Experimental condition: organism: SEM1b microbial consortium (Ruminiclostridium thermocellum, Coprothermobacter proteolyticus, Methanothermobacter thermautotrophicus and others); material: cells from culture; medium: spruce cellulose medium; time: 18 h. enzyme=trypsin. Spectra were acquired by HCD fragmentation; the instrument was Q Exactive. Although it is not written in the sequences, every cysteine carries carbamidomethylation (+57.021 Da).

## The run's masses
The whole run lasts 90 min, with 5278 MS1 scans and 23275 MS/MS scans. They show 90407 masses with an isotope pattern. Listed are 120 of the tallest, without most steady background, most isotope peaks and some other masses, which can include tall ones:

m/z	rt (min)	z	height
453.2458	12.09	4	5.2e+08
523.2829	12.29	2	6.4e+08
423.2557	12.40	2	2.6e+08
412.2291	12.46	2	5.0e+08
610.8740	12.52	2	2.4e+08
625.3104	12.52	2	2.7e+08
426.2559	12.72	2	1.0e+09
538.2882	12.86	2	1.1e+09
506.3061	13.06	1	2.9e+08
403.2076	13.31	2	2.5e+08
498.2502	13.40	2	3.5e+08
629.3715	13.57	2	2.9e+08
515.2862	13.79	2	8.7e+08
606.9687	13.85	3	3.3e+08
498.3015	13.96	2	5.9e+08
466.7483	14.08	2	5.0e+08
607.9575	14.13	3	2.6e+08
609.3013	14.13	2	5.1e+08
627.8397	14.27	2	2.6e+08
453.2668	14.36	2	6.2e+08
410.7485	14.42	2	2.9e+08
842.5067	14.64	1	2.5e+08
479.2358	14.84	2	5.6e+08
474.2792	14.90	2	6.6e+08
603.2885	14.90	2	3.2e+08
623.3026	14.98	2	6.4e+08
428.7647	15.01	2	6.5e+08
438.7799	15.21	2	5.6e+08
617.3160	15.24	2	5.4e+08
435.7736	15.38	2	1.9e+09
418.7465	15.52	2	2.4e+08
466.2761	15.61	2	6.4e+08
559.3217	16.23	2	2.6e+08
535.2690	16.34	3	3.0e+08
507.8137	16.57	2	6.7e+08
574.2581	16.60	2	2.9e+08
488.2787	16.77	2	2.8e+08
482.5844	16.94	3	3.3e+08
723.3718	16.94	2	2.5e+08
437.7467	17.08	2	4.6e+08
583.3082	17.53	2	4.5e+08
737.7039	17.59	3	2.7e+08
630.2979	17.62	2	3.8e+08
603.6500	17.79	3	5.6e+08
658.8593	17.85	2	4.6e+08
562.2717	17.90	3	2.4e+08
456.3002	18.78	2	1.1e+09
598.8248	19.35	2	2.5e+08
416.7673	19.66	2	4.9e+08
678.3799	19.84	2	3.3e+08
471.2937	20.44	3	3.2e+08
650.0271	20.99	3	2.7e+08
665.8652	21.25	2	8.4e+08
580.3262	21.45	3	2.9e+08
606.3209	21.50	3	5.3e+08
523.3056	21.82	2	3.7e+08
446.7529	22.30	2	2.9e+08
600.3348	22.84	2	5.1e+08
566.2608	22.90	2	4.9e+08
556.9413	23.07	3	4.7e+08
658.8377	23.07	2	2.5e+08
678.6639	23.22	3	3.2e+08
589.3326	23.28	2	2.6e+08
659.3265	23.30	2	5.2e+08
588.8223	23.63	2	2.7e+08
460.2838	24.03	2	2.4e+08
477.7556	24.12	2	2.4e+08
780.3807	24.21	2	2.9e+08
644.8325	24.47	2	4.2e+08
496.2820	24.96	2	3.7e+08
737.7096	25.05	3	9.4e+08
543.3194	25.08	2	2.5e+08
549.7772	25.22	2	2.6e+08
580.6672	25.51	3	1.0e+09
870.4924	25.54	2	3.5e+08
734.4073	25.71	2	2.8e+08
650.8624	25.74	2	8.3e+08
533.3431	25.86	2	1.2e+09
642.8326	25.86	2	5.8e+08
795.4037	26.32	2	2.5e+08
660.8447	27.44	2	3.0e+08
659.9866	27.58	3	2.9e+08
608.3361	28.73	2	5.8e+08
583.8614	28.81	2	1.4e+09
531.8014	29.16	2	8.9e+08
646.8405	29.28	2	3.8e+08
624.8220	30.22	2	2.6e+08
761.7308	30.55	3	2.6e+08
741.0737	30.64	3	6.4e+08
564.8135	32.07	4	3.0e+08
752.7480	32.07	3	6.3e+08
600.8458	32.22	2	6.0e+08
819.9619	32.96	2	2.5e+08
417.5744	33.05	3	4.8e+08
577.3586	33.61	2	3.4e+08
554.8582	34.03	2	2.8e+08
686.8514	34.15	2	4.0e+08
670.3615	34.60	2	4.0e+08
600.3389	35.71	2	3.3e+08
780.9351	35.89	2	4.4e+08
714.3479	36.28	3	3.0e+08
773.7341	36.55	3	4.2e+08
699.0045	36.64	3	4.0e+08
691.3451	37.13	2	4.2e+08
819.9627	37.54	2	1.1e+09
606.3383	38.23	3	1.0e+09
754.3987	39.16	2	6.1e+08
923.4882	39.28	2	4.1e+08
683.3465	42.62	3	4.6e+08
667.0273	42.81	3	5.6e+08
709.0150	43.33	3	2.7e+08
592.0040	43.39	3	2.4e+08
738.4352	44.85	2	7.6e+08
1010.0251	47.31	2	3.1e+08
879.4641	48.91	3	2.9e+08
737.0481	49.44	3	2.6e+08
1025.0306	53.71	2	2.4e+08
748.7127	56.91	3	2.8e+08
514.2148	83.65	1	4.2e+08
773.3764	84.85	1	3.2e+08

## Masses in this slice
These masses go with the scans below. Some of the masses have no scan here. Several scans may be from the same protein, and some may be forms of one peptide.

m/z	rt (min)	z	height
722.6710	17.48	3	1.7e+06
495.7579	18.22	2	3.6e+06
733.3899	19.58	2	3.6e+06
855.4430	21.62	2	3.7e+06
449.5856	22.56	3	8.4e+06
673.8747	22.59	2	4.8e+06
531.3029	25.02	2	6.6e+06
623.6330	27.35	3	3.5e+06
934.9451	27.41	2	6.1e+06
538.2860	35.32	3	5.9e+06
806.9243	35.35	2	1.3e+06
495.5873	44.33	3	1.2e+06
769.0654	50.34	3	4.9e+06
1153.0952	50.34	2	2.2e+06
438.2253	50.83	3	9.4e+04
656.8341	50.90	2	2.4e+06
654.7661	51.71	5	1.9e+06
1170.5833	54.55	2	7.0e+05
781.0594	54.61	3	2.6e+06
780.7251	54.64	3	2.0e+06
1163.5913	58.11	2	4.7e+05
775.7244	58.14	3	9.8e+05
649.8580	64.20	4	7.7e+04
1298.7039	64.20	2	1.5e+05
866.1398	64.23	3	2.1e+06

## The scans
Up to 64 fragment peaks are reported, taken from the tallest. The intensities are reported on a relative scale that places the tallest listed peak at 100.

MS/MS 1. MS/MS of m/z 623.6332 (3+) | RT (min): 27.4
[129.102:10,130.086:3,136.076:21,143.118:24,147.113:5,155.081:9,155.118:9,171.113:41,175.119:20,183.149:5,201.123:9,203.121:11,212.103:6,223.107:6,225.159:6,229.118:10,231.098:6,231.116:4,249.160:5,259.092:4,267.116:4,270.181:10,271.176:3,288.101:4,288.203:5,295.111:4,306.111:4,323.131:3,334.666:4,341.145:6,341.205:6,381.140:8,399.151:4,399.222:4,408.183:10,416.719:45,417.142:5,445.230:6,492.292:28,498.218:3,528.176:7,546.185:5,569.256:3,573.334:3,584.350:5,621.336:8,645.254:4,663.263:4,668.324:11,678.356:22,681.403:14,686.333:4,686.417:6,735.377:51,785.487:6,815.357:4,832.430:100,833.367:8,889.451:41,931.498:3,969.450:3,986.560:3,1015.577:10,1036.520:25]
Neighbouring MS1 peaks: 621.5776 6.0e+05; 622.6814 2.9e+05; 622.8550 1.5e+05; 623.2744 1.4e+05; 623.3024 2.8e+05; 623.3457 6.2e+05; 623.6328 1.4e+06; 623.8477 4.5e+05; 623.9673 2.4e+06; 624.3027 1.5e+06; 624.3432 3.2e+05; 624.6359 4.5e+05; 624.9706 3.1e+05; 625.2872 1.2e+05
Interpreted peaks: y1 (175.119), y2 (288.203), y4 (492.292), y5 (621.336), y6 (678.356), y7 (735.377), y8 (832.430), y8++ (416.719), y9 (889.451), y9++ (445.230), y10 (1036.520), b2 (171.113), b3 (270.181), b4 (399.222), b7 (686.333), b8 (833.367), y2-NH3 (271.176), b7-H2O (668.324), b8-H2O (815.357), a2 (143.118), int GP (155.081), int VE-CO (201.123), int GPG (212.103), int VE (229.118), int EE-CO (231.098), int EE (259.092), int M(ox)F-CO (267.116), int GTM(ox)-H2O (288.101), int M(ox)F (295.111), int GTM(ox) (306.111), int PGGE (341.145)
Call: VAVEEGTM(ox)FGPGGEGFLR
Match probability: 0.99

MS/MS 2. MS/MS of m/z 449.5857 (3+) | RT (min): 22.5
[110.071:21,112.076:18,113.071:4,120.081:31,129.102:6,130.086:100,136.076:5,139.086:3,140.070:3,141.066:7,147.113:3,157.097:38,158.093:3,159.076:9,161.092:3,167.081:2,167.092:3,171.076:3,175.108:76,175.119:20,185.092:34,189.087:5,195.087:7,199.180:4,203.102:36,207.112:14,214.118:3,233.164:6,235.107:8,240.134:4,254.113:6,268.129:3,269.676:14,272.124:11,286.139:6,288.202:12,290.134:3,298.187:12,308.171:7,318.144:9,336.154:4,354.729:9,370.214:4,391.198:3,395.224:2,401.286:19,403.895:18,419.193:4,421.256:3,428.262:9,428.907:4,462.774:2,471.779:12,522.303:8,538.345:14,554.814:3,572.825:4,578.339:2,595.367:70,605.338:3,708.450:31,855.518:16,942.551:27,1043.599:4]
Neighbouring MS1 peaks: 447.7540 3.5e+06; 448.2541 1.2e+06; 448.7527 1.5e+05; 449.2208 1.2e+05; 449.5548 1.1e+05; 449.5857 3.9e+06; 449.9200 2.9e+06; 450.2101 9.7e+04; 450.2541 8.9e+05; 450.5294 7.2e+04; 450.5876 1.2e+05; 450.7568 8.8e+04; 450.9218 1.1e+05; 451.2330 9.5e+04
Interpreted peaks: y1 (175.119), y2 (288.202), y3 (401.286), y4 (538.345), y4++ (269.676), y5 (595.367), y5++ (298.187), y6 (708.450), y6++ (354.729), y7 (855.518), y7++ (428.262), y8 (942.551), y8++ (471.779), y9 (1043.599), y9++ (522.303), y10++ (572.825), b2 (203.102), y1-NH3 (158.093), y5-NH3 (578.339), y8-H2O++ (462.774), b2-H2O (185.092), b3-H2O (286.139), a2 (175.108), int TS-CO (161.092), int GH-CO (167.092), int TS-H2O (171.076), int TS (189.087), int GH (195.087), int SF-CO (207.112), int SF (235.107), int TTS-H2O (272.124), int TTS (290.134), int IGH (308.171), int TSF-H2O (318.144), int TSF (336.154), int IGHL (421.256), immonium H (110.071), immonium F (120.081)
Call: TTTTSFIGHLLR
Match probability: 0.99

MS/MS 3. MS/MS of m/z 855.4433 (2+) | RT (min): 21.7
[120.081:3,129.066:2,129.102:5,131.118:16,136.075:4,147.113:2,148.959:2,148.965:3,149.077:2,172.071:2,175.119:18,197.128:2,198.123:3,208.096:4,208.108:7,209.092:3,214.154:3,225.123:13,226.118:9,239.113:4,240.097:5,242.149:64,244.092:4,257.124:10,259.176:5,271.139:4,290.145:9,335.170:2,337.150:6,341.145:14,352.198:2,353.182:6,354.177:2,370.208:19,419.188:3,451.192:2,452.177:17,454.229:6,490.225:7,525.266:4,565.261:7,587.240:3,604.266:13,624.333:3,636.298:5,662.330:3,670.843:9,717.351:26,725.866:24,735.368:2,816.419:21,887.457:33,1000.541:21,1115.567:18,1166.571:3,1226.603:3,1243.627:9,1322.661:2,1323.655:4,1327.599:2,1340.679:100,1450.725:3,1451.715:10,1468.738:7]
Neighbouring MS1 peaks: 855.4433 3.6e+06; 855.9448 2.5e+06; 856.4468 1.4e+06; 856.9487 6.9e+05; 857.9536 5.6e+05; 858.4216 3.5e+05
Interpreted peaks: nothing assigned
Call: unknown

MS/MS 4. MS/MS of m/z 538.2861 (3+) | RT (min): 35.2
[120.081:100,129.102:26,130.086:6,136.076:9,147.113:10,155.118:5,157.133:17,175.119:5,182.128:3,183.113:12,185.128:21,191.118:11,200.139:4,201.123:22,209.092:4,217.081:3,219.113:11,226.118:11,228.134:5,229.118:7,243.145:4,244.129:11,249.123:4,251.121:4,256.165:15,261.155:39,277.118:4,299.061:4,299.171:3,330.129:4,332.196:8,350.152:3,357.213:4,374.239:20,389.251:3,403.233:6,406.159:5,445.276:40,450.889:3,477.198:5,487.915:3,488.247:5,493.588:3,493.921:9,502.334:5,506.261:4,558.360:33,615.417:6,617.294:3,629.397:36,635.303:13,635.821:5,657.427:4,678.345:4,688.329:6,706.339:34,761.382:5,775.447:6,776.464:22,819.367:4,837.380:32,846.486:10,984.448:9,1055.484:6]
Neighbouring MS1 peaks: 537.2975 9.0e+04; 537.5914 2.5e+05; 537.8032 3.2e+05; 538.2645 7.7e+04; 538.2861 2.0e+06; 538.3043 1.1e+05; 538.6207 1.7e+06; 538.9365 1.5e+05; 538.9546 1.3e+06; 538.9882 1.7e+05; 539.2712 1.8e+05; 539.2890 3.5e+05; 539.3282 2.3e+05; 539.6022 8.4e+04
Interpreted peaks: y1 (147.113), y2 (261.155), y3 (374.239), y4 (445.276), y5 (558.360), y6 (629.397), y7 (776.464), b4 (506.261), b5 (635.303), b6 (706.339), b7 (837.380), b8 (984.448), b9 (1055.484), y1-H2O (129.102), y1-NH3 (130.086), y2-H2O (243.145), y2-NH3 (244.129), y3-NH3 (357.213), b4-H2O (488.247), b5-H2O (617.294), b6-H2O (688.329), b7-H2O (819.367), a6 (678.345), int AL-CO (157.133), int AL (185.128), int FA-CO (191.118), int LN-CO (200.139), int FA (219.113), int LN (228.134), int TF (249.123), int ALA (256.165), int FE (277.118), int ALN (299.171), int EEA (330.129), int FAL (332.196), int AMF (350.152), int FALA (403.233), int FEE (406.159), int FEEA (477.198), immonium F (120.081)
Call: KTFEEAMFALALNK
Match probability: 0.99

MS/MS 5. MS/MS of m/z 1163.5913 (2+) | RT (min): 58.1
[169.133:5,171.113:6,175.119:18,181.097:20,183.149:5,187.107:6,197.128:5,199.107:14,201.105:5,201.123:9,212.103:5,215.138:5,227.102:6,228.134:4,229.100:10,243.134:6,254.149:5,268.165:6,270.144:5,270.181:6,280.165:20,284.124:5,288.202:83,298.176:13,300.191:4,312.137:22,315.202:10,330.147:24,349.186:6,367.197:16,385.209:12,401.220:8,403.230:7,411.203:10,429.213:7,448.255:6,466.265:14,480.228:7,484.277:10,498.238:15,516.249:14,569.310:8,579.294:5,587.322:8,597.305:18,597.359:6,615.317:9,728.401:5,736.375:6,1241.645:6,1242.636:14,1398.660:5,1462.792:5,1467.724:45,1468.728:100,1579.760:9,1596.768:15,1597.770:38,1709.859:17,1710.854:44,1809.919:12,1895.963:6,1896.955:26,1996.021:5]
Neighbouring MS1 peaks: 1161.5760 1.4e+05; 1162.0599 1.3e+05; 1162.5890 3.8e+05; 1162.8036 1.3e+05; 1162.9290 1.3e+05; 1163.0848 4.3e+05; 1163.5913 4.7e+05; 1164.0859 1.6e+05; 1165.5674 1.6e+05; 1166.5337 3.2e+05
Interpreted peaks: y1 (175.119), y2 (288.202), y3 (403.230), y5 (736.375), y12 (1467.724), y13 (1596.768), y14 (1709.859), y16 (1895.963), b2 (229.100), b3 (330.147), b4 (429.213), b5 (516.249), b6 (615.317), b7 (728.401), b3-H2O (312.137), b4-H2O (411.203), b5-H2O (498.238), b6-H2O (597.305), a2 (201.105), a4 (401.220), a6 (587.322), int PTV-H2O (280.165), int PEG (284.124), int PTV (298.176), int SVI (300.191), int PTVS (385.209), int PTVSV (484.277), int PTVSVI (597.359), y12 isotope (1468.728), y13 isotope (1597.770), y14 isotope (1710.854), y16 isotope (1896.955)
Call: MPTVSVIEPEGTYLAWFDIR isolated at M+2
Match probability: 0.99

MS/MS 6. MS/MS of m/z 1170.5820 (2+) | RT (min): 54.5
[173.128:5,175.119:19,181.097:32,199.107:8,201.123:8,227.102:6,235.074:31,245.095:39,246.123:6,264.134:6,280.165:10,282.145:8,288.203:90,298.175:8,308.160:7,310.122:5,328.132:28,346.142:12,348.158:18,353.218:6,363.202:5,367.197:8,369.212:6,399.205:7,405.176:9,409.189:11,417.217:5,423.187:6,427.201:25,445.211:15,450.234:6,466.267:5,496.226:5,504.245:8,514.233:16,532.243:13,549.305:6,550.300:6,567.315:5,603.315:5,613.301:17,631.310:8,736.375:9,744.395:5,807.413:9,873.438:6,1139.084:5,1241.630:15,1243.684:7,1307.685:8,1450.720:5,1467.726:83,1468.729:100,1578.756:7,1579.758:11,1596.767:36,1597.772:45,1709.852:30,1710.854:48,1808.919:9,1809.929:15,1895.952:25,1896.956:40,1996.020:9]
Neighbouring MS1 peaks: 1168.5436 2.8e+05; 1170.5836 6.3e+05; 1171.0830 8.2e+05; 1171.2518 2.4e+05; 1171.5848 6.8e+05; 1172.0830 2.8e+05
Interpreted peaks: y1 (175.119), y2 (288.203), y4 (550.300), y5 (736.375), y6 (807.413), y10 (1241.630), y12 (1467.726), y13 (1596.767), y14 (1709.852), y15 (1808.919), y16 (1895.952), b2 (245.095), b3 (346.142), b4 (445.211), b5 (532.243), b6 (631.310), b7 (744.395), b8 (873.438), y13-H2O (1578.756), b2-CH4SO (181.097), b3-CH4SO (282.145), b3-H2O (328.132), b4-H2O (427.201), b5-H2O (514.233), b6-CH4SO (567.315), b6-H2O (613.301), a4 (417.217), a5 (504.245), a6 (603.315), int TV-CO (173.128), int PT (199.107), int TV (201.123), int EP (227.102), int PTV-H2O (280.165), int PTV (298.175), y12 isotope (1468.729), y13-H2O isotope (1579.758), y13 isotope (1597.772), y14 isotope (1710.854), y15 isotope (1809.929), y16 isotope (1896.956)
Call: M(ox)PTVSVIEPEGTYLAWFDIR
Match probability: 0.99

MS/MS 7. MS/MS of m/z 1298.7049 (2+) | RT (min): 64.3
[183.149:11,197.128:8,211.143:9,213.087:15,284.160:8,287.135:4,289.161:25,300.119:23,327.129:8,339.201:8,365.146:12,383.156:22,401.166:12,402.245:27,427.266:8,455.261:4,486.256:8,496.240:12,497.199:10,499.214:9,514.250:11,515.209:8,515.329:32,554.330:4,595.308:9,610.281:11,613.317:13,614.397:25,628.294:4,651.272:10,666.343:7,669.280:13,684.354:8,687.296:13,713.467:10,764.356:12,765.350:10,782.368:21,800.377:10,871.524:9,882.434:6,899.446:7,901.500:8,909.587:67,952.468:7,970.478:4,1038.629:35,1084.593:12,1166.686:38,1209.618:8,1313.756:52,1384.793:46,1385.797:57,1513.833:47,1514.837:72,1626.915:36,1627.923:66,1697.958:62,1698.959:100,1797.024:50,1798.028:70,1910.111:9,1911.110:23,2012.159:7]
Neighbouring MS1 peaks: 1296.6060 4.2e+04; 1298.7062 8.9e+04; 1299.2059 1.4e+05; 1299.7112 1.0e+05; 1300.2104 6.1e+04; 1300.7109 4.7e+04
Interpreted peaks: y3 (289.161), y4 (402.245), y5 (515.329), y6 (614.397), y7 (713.467), y9 (909.587), y10 (1038.629), y11 (1166.686), y12 (1313.756), y13 (1384.793), y14 (1513.833), y15 (1626.915), y16 (1697.958), y17 (1797.024), y18 (1910.111), b3 (287.135), b5 (499.214), b7 (687.296), b8 (800.377), b9 (899.446), b10 (970.478), b7-H2O (669.280), b8-H2O (782.368), b10-H2O (952.468), int PV (197.128), int PD (213.087), int PDS (300.119), int NPD (327.129), int PDST (401.166), int PDSTI (514.250), int PDSTIV (613.317), y13 isotope (1385.797), y14 isotope (1514.837), y15 isotope (1627.923), y16 isotope (1698.959), y17 isotope (1798.028)
Call: ATNPDSTIVALEAFQEPVVVILGGR
Match probability: 0.99

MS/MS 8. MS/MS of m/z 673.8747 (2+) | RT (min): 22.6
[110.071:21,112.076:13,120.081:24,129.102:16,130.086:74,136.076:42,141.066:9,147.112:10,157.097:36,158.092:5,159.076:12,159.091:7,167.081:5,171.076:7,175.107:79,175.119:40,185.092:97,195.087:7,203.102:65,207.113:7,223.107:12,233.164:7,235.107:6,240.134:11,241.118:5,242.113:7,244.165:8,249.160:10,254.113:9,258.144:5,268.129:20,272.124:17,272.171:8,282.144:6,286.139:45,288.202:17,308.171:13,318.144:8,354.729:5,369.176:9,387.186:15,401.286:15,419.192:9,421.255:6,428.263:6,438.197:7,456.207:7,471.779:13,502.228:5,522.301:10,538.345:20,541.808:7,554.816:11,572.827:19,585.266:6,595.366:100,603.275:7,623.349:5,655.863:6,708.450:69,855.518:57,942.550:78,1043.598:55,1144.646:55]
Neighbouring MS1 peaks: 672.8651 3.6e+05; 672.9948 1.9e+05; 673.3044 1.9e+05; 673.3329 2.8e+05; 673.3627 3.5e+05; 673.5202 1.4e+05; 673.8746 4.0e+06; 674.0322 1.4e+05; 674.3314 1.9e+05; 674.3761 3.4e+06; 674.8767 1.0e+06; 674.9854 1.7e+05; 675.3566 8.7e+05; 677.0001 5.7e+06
Same neutral mass as scan 2, at another charge and at about the same time. Recurring here: scan 2's y6++, y7, y7++, y8, y8++, y9, y9++ and y10++.
Interpreted peaks: y1 (175.119), y2 (288.202), y3 (401.286), y4 (538.345), y5 (595.366), y6 (708.450), y6++ (354.729), y7 (855.518), y7++ (428.263), y8 (942.550), y8++ (471.779), y9 (1043.598), y9++ (522.301), y10 (1144.646), y10++ (572.827), y11++ (623.349), b2 (203.102), y1-NH3 (158.092), b2-H2O (185.092), b3-H2O (286.139), b4-H2O (387.186), a2 (175.107), int GH (195.087), int SF-CO (207.113), int SF (235.107), int IGH (308.171), int IGHL (421.255), immonium H (110.071), immonium F (120.081)
Call: TTTTSFIGHLLR
Match probability: 0.99

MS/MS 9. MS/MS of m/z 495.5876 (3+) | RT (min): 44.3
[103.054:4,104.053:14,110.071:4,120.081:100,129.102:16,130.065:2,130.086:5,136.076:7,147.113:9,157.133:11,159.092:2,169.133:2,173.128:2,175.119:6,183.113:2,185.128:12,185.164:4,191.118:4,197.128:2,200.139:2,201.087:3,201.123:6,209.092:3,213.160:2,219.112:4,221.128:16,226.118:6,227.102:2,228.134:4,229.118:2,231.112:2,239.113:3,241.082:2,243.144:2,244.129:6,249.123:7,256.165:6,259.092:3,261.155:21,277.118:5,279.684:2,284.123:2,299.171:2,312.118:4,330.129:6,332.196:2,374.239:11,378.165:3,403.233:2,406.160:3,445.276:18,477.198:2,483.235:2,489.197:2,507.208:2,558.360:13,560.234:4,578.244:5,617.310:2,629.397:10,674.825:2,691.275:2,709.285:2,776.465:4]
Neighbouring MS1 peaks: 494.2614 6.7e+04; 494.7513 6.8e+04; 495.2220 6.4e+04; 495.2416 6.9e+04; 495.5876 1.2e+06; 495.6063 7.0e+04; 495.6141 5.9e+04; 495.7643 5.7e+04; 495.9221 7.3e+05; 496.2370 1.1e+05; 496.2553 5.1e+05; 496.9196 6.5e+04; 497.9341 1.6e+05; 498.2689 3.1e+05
Against scan 4, this peptide measures about 128.10 Da lighter. Shared peaks include scan 4's y1, y2, y3, y4, y5, y6 and y7. Shifted by that mass: scan 4's b4 to 378.165 (b3 here), b5 to 507.208 (b4 here), b6 to 578.244 (b5 here), b7 to 709.285 (b6 here).
Interpreted peaks: y1 (147.113), y2 (261.155), y3 (374.239), y4 (445.276), y5 (558.360), y5++ (279.684), y6 (629.397), y7 (776.465), b2 (249.123), b3 (378.165), b4 (507.208), b5 (578.244), b6 (709.285), y1-H2O (129.102), y1-NH3 (130.086), y2-H2O (243.144), y2-NH3 (244.129), b2-H2O (231.112), b4-H2O (489.197), b5-H2O (560.234), b6-H2O (691.275), a2 (221.128), int AL-CO (157.133), int AL (185.128), int FA-CO (191.118), int LN-CO (200.139), int EA (201.087), int FA (219.112), int LN (228.134), int EE-H2O (241.082), int ALA (256.165), int EE (259.092), int FE (277.118), int ALN (299.171), int EEA-H2O (312.118), int EEA (330.129), int FAL (332.196), int FALA (403.233), int FEE (406.160), int FEEA (477.198), immonium M (104.053), immonium F (120.081)
Call: TFEEAMFALALNK
Match probability: 0.99

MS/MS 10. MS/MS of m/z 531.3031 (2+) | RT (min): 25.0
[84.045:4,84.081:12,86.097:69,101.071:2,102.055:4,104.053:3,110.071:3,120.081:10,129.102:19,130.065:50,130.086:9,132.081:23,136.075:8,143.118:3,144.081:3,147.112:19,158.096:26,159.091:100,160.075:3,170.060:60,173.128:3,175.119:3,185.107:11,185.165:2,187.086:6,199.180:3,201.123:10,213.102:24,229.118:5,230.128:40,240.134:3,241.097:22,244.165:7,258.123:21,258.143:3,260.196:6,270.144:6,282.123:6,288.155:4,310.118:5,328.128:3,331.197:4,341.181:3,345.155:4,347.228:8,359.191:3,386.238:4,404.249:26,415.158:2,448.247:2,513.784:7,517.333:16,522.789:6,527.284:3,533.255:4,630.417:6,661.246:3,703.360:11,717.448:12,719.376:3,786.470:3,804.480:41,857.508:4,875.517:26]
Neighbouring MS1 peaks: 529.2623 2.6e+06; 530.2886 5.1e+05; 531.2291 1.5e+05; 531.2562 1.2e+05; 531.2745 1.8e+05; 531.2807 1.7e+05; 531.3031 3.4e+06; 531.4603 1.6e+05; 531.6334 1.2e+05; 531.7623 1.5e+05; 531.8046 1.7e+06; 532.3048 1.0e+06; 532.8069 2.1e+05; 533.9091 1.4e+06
Interpreted peaks: y1 (147.112), y2 (260.196), y3 (347.228), y4 (404.249), y5 (517.333), y6 (630.417), y7 (717.448), y8 (804.480), y9 (875.517), b2 (258.123), b3 (345.155), y1-H2O (129.102), y1-NH3 (130.086), y4-H2O (386.238), y8-H2O (786.470), y9-H2O (857.508), a2 (230.128), parent-NH3++ (522.789), int SL-CO (173.128), int SL (201.123), int IGS-H2O (240.134), int IGS (258.143), int SSL-H2O (270.144), int SSL (288.155), int ASSL (359.191), immonium K-NH3 (84.081), immonium L/I (86.097), immonium W (159.091)
Call: WASSLIGSLK
Match probability: 0.99

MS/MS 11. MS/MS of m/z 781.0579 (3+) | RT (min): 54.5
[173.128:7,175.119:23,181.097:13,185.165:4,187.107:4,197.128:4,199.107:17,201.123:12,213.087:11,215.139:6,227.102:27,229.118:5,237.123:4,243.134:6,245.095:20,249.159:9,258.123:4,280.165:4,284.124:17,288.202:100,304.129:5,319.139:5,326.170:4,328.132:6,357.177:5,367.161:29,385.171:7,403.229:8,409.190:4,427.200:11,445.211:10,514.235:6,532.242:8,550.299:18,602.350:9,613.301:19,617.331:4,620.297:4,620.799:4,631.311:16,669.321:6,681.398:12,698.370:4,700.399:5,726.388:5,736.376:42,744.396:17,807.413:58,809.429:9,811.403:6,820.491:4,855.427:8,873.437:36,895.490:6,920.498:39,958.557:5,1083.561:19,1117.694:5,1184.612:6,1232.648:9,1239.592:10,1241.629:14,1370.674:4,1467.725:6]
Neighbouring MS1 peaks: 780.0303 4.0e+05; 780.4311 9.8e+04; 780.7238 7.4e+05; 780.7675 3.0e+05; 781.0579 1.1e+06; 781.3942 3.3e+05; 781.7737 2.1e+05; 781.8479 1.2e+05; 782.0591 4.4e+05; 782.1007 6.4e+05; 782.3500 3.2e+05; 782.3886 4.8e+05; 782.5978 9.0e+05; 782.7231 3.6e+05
Interpreted peaks: y1 (175.119), y2 (288.202), y3 (403.229), y4 (550.299), y5 (736.376), y6 (807.413), y7 (920.498), y8 (1083.561), y9 (1184.612), y10 (1241.629), y11 (1370.674), y12 (1467.725), y14++ (855.427), b2 (245.095), b4 (445.211), b5 (532.242), b6 (631.311), b7 (744.396), b8 (873.437), b2-CH4SO (181.097), b3-H2O (328.132), b4-H2O (427.200), b5-H2O (514.235), b6-H2O (613.301), b7-H2O (726.388), b12-H2O (1239.592), int TV-CO (173.128), int VS (187.107), int PT (199.107), int TV (201.123), int IE-CO (215.139), int EP (227.102), int DI (229.118), int IE (243.134), int AW (258.123), int PEG (284.124), int PEGT (385.171)
Call: M(ox)PTVSVIEPEGTYLAWFDIR isolated at M+1
Match probability: 0.98

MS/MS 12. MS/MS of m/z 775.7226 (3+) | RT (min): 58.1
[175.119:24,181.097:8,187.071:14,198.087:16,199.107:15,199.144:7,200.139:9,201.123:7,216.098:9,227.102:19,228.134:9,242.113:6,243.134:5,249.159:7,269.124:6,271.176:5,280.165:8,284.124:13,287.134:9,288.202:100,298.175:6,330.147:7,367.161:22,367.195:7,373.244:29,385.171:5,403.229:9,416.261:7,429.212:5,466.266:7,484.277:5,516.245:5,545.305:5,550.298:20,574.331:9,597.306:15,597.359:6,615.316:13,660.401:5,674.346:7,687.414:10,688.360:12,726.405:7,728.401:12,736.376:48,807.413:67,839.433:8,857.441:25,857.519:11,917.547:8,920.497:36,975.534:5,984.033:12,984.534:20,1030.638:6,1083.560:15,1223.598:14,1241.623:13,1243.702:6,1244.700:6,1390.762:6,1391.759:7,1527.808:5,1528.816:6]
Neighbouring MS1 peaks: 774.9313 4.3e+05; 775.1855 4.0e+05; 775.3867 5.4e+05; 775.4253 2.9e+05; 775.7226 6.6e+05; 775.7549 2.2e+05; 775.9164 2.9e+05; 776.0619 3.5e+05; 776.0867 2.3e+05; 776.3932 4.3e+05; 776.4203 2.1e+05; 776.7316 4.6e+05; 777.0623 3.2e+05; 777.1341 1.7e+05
Interpreted peaks: y1 (175.119), y2 (288.202), y3 (403.229), y4 (550.298), y5 (736.376), y6 (807.413), y7 (920.497), b3 (330.147), b4 (429.212), b5 (516.245), b6 (615.316), b7 (728.401), b8 (857.441), y2-NH3 (271.176), b6-H2O (597.306), b8-H2O (839.433), b12-H2O (1223.598), int PT-H2O (181.097), int EG (187.071), int PT (199.107), int TV (201.123), int EP (227.102), int IE (243.134), int PTV-H2O (280.165), int PEG (284.124), int PTV (298.175), int PEGT (385.171), int PTVSV (484.277), int PTVSVI (597.359)
Call: MPTVSVIEPEGTYLAWFDIR isolated at M+1
Match probability: 0.99

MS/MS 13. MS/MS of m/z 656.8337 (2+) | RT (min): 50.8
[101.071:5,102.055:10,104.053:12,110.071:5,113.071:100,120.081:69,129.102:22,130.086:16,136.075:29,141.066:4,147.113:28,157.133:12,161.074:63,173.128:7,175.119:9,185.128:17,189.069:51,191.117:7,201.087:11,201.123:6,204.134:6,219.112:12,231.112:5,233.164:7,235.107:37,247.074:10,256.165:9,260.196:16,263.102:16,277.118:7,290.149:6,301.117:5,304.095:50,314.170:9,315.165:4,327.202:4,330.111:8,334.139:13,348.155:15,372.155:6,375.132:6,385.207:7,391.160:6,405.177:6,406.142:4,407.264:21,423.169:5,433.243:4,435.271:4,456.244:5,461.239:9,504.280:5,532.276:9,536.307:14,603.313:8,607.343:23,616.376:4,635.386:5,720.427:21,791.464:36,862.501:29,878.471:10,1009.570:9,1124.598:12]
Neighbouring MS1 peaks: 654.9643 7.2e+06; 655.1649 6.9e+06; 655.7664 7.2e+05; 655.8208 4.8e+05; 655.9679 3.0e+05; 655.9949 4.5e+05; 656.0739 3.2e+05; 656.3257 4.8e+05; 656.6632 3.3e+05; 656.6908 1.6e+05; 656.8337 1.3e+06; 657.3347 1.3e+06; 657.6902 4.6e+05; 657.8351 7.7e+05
Interpreted peaks: y1 (147.113), y2 (260.196), y3 (407.264), y4 (536.307), y5 (607.343), y6 (720.427), y7 (791.464), y8 (862.501), y9 (1009.570), y10 (1124.598), b2 (189.069), b3 (304.095), y1-H2O (129.102), y1-NH3 (130.086), a2 (161.074), int AL-CO (157.133), int AL (185.128), int FA-CO (191.117), int AE (201.087), int FA (219.112), int DF-CO (235.107), int MD (247.074), int AAL (256.165), int DF (263.102), int EF (277.118), int FAA (290.149), int LAE (314.170), int AALA (327.202), int DFA (334.139), int AEF (348.155), int ALAE (385.207), int DFAA (405.177), int LAEF (461.239), immonium E (102.055), immonium M (104.053), immonium F (120.081)
Call: GMDFAALAEFIK
Match probability: 0.99

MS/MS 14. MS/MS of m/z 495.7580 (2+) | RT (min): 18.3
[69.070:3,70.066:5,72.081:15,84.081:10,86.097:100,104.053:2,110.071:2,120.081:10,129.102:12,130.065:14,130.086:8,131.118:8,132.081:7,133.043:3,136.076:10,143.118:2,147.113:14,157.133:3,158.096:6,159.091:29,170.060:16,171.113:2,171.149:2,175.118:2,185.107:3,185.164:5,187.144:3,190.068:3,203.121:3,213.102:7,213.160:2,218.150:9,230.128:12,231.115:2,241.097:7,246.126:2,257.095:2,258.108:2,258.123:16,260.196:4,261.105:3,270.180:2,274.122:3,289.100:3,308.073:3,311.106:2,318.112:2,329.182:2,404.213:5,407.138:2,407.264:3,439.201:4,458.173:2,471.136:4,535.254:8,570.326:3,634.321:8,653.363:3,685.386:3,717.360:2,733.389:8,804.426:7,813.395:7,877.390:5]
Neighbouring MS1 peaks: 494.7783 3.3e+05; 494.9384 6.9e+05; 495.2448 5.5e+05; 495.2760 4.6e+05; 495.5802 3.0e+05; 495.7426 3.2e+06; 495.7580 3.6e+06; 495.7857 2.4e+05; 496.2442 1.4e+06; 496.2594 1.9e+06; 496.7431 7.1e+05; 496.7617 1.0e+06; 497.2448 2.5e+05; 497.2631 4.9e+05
Interpreted peaks: y1 (147.113), y2 (218.150), y4 (404.213), y5 (535.254), y6 (634.321), y7 (733.389), y8 (804.426), b2 (258.123), y1-H2O (129.102), y1-NH3 (130.086), y3-H2O (329.182), a2 (230.128), int GEA (258.108), int AVV (270.180), int MGE (318.112), immonium V (72.081), immonium K-NH3 (84.081), immonium M (104.053), immonium W (159.091)
Call: WAVVMGEAK
Match probability: 0.99

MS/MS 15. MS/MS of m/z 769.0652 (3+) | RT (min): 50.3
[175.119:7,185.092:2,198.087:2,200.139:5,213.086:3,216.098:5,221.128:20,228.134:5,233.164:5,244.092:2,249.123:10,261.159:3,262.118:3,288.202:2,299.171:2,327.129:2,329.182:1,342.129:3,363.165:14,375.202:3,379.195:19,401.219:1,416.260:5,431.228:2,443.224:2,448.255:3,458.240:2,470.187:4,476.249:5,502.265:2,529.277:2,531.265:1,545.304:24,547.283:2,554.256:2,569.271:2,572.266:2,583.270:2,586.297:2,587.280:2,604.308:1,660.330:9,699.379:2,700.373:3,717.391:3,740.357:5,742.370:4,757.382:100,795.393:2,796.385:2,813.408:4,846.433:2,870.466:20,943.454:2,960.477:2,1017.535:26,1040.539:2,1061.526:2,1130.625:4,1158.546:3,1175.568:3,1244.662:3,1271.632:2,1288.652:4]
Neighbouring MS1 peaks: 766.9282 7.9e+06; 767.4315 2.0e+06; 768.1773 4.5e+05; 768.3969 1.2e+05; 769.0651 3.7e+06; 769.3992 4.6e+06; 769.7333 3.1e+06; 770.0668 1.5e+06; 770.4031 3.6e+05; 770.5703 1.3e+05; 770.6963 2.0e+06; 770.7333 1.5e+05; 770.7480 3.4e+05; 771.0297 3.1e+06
Interpreted peaks: y1 (175.119), y2 (288.202), y3 (416.260), y4 (545.304), y5 (660.330), y6 (757.382), y6++ (379.195), y7 (870.466), y8 (1017.535), y9 (1130.625), y10 (1244.662), b2 (249.123), b3 (363.165), b4 (476.249), b5 (547.283), b6 (604.308), b7 (717.391), b8 (846.433), b9 (960.477), b10 (1061.526), b11 (1175.568), b12 (1288.652), y6-NH3 (740.357), b4-H2O (458.240), b5-H2O (529.277), b6-H2O (586.297), b6-NH3 (587.280), b7-H2O (699.379), b9-NH3 (943.454), b11-NH3 (1158.546), b12-NH3 (1271.632), a2 (221.128), a4 (448.255), int PD-CO (185.092), int NT-H2O (198.087), int NL-CO (200.139), int PD (213.086), int NT (216.098), int NL (228.134), int LF-CO (233.164), int EN (244.092), int LF (261.159), int FN (262.118), int NLA (299.171), int TNL (329.182), int PDE (342.129), int FNL (375.202), int NTNL (443.224), int PDEQ (470.187), int PDEQL (583.270)
Call: TFNLAGLENTNLFIPDEQLR
Match probability: 0.99

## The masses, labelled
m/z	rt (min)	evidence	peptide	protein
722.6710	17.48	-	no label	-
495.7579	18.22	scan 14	WAVVMGEAK	murD
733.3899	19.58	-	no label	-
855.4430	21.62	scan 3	no label	-
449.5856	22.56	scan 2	TTTTSFIGHLLR	murD
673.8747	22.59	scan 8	TTTTSFIGHLLR	murD
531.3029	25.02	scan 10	WASSLIGSLK	murD
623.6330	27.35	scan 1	VAVEEGTM(ox)FGPGGEGFLR	cysteine-S-conjugate beta-lyase (B5Y668)
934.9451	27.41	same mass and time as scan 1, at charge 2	VAVEEGTM(ox)FGPGGEGFLR	cysteine-S-conjugate beta-lyase (B5Y668)
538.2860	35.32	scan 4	KTFEEAMFALALNK	cysteine-S-conjugate beta-lyase (B5Y668)
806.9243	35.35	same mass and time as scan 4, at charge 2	KTFEEAMFALALNK	cysteine-S-conjugate beta-lyase (B5Y668)
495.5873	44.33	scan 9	TFEEAMFALALNK	cysteine-S-conjugate beta-lyase (B5Y668)
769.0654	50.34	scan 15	TFNLAGLENTNLFIPDEQLR	cysteine-S-conjugate beta-lyase (B5Y668)
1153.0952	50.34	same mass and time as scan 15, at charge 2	TFNLAGLENTNLFIPDEQLR	cysteine-S-conjugate beta-lyase (B5Y668)
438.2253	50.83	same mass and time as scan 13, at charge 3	GMDFAALAEFIK	murD
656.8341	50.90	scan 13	GMDFAALAEFIK	murD
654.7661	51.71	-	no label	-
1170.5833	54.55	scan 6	M(ox)PTVSVIEPEGTYLAWFDIR	cysteine-S-conjugate beta-lyase (B5Y668)
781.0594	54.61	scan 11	M(ox)PTVSVIEPEGTYLAWFDIR isolated at M+1	cysteine-S-conjugate beta-lyase (B5Y668)
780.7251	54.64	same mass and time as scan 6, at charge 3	M(ox)PTVSVIEPEGTYLAWFDIR	cysteine-S-conjugate beta-lyase (B5Y668)
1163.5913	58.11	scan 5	MPTVSVIEPEGTYLAWFDIR isolated at M+2	cysteine-S-conjugate beta-lyase (B5Y668)
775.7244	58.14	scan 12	MPTVSVIEPEGTYLAWFDIR isolated at M+1	cysteine-S-conjugate beta-lyase (B5Y668)
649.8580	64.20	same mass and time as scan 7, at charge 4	ATNPDSTIVALEAFQEPVVVILGGR	murD
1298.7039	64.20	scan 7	ATNPDSTIVALEAFQEPVVVILGGR	murD
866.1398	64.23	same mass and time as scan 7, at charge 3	ATNPDSTIVALEAFQEPVVVILGGR	murD

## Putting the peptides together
- Scans 1, 4, 5, 6, 9, 11, 12 and 15: 5 peptides of cysteine-S-conjugate beta-lyase (COPRO5265_1490, B5Y668, Coprothermobacter proteolyticus). These scans cover residues 239-272, 314-333 and 352-369 of its 391 residues.
- Scans 2, 7, 8, 10, 13 and 14: 5 peptides of UDP-N-acetylmuramoylalanine--D-glutamate ligase (murD, B5Y8C5, Coprothermobacter proteolyticus). These scans cover residues 116-127, 220-229, 321-345, 348-359 and 366-374 of its 441 residues.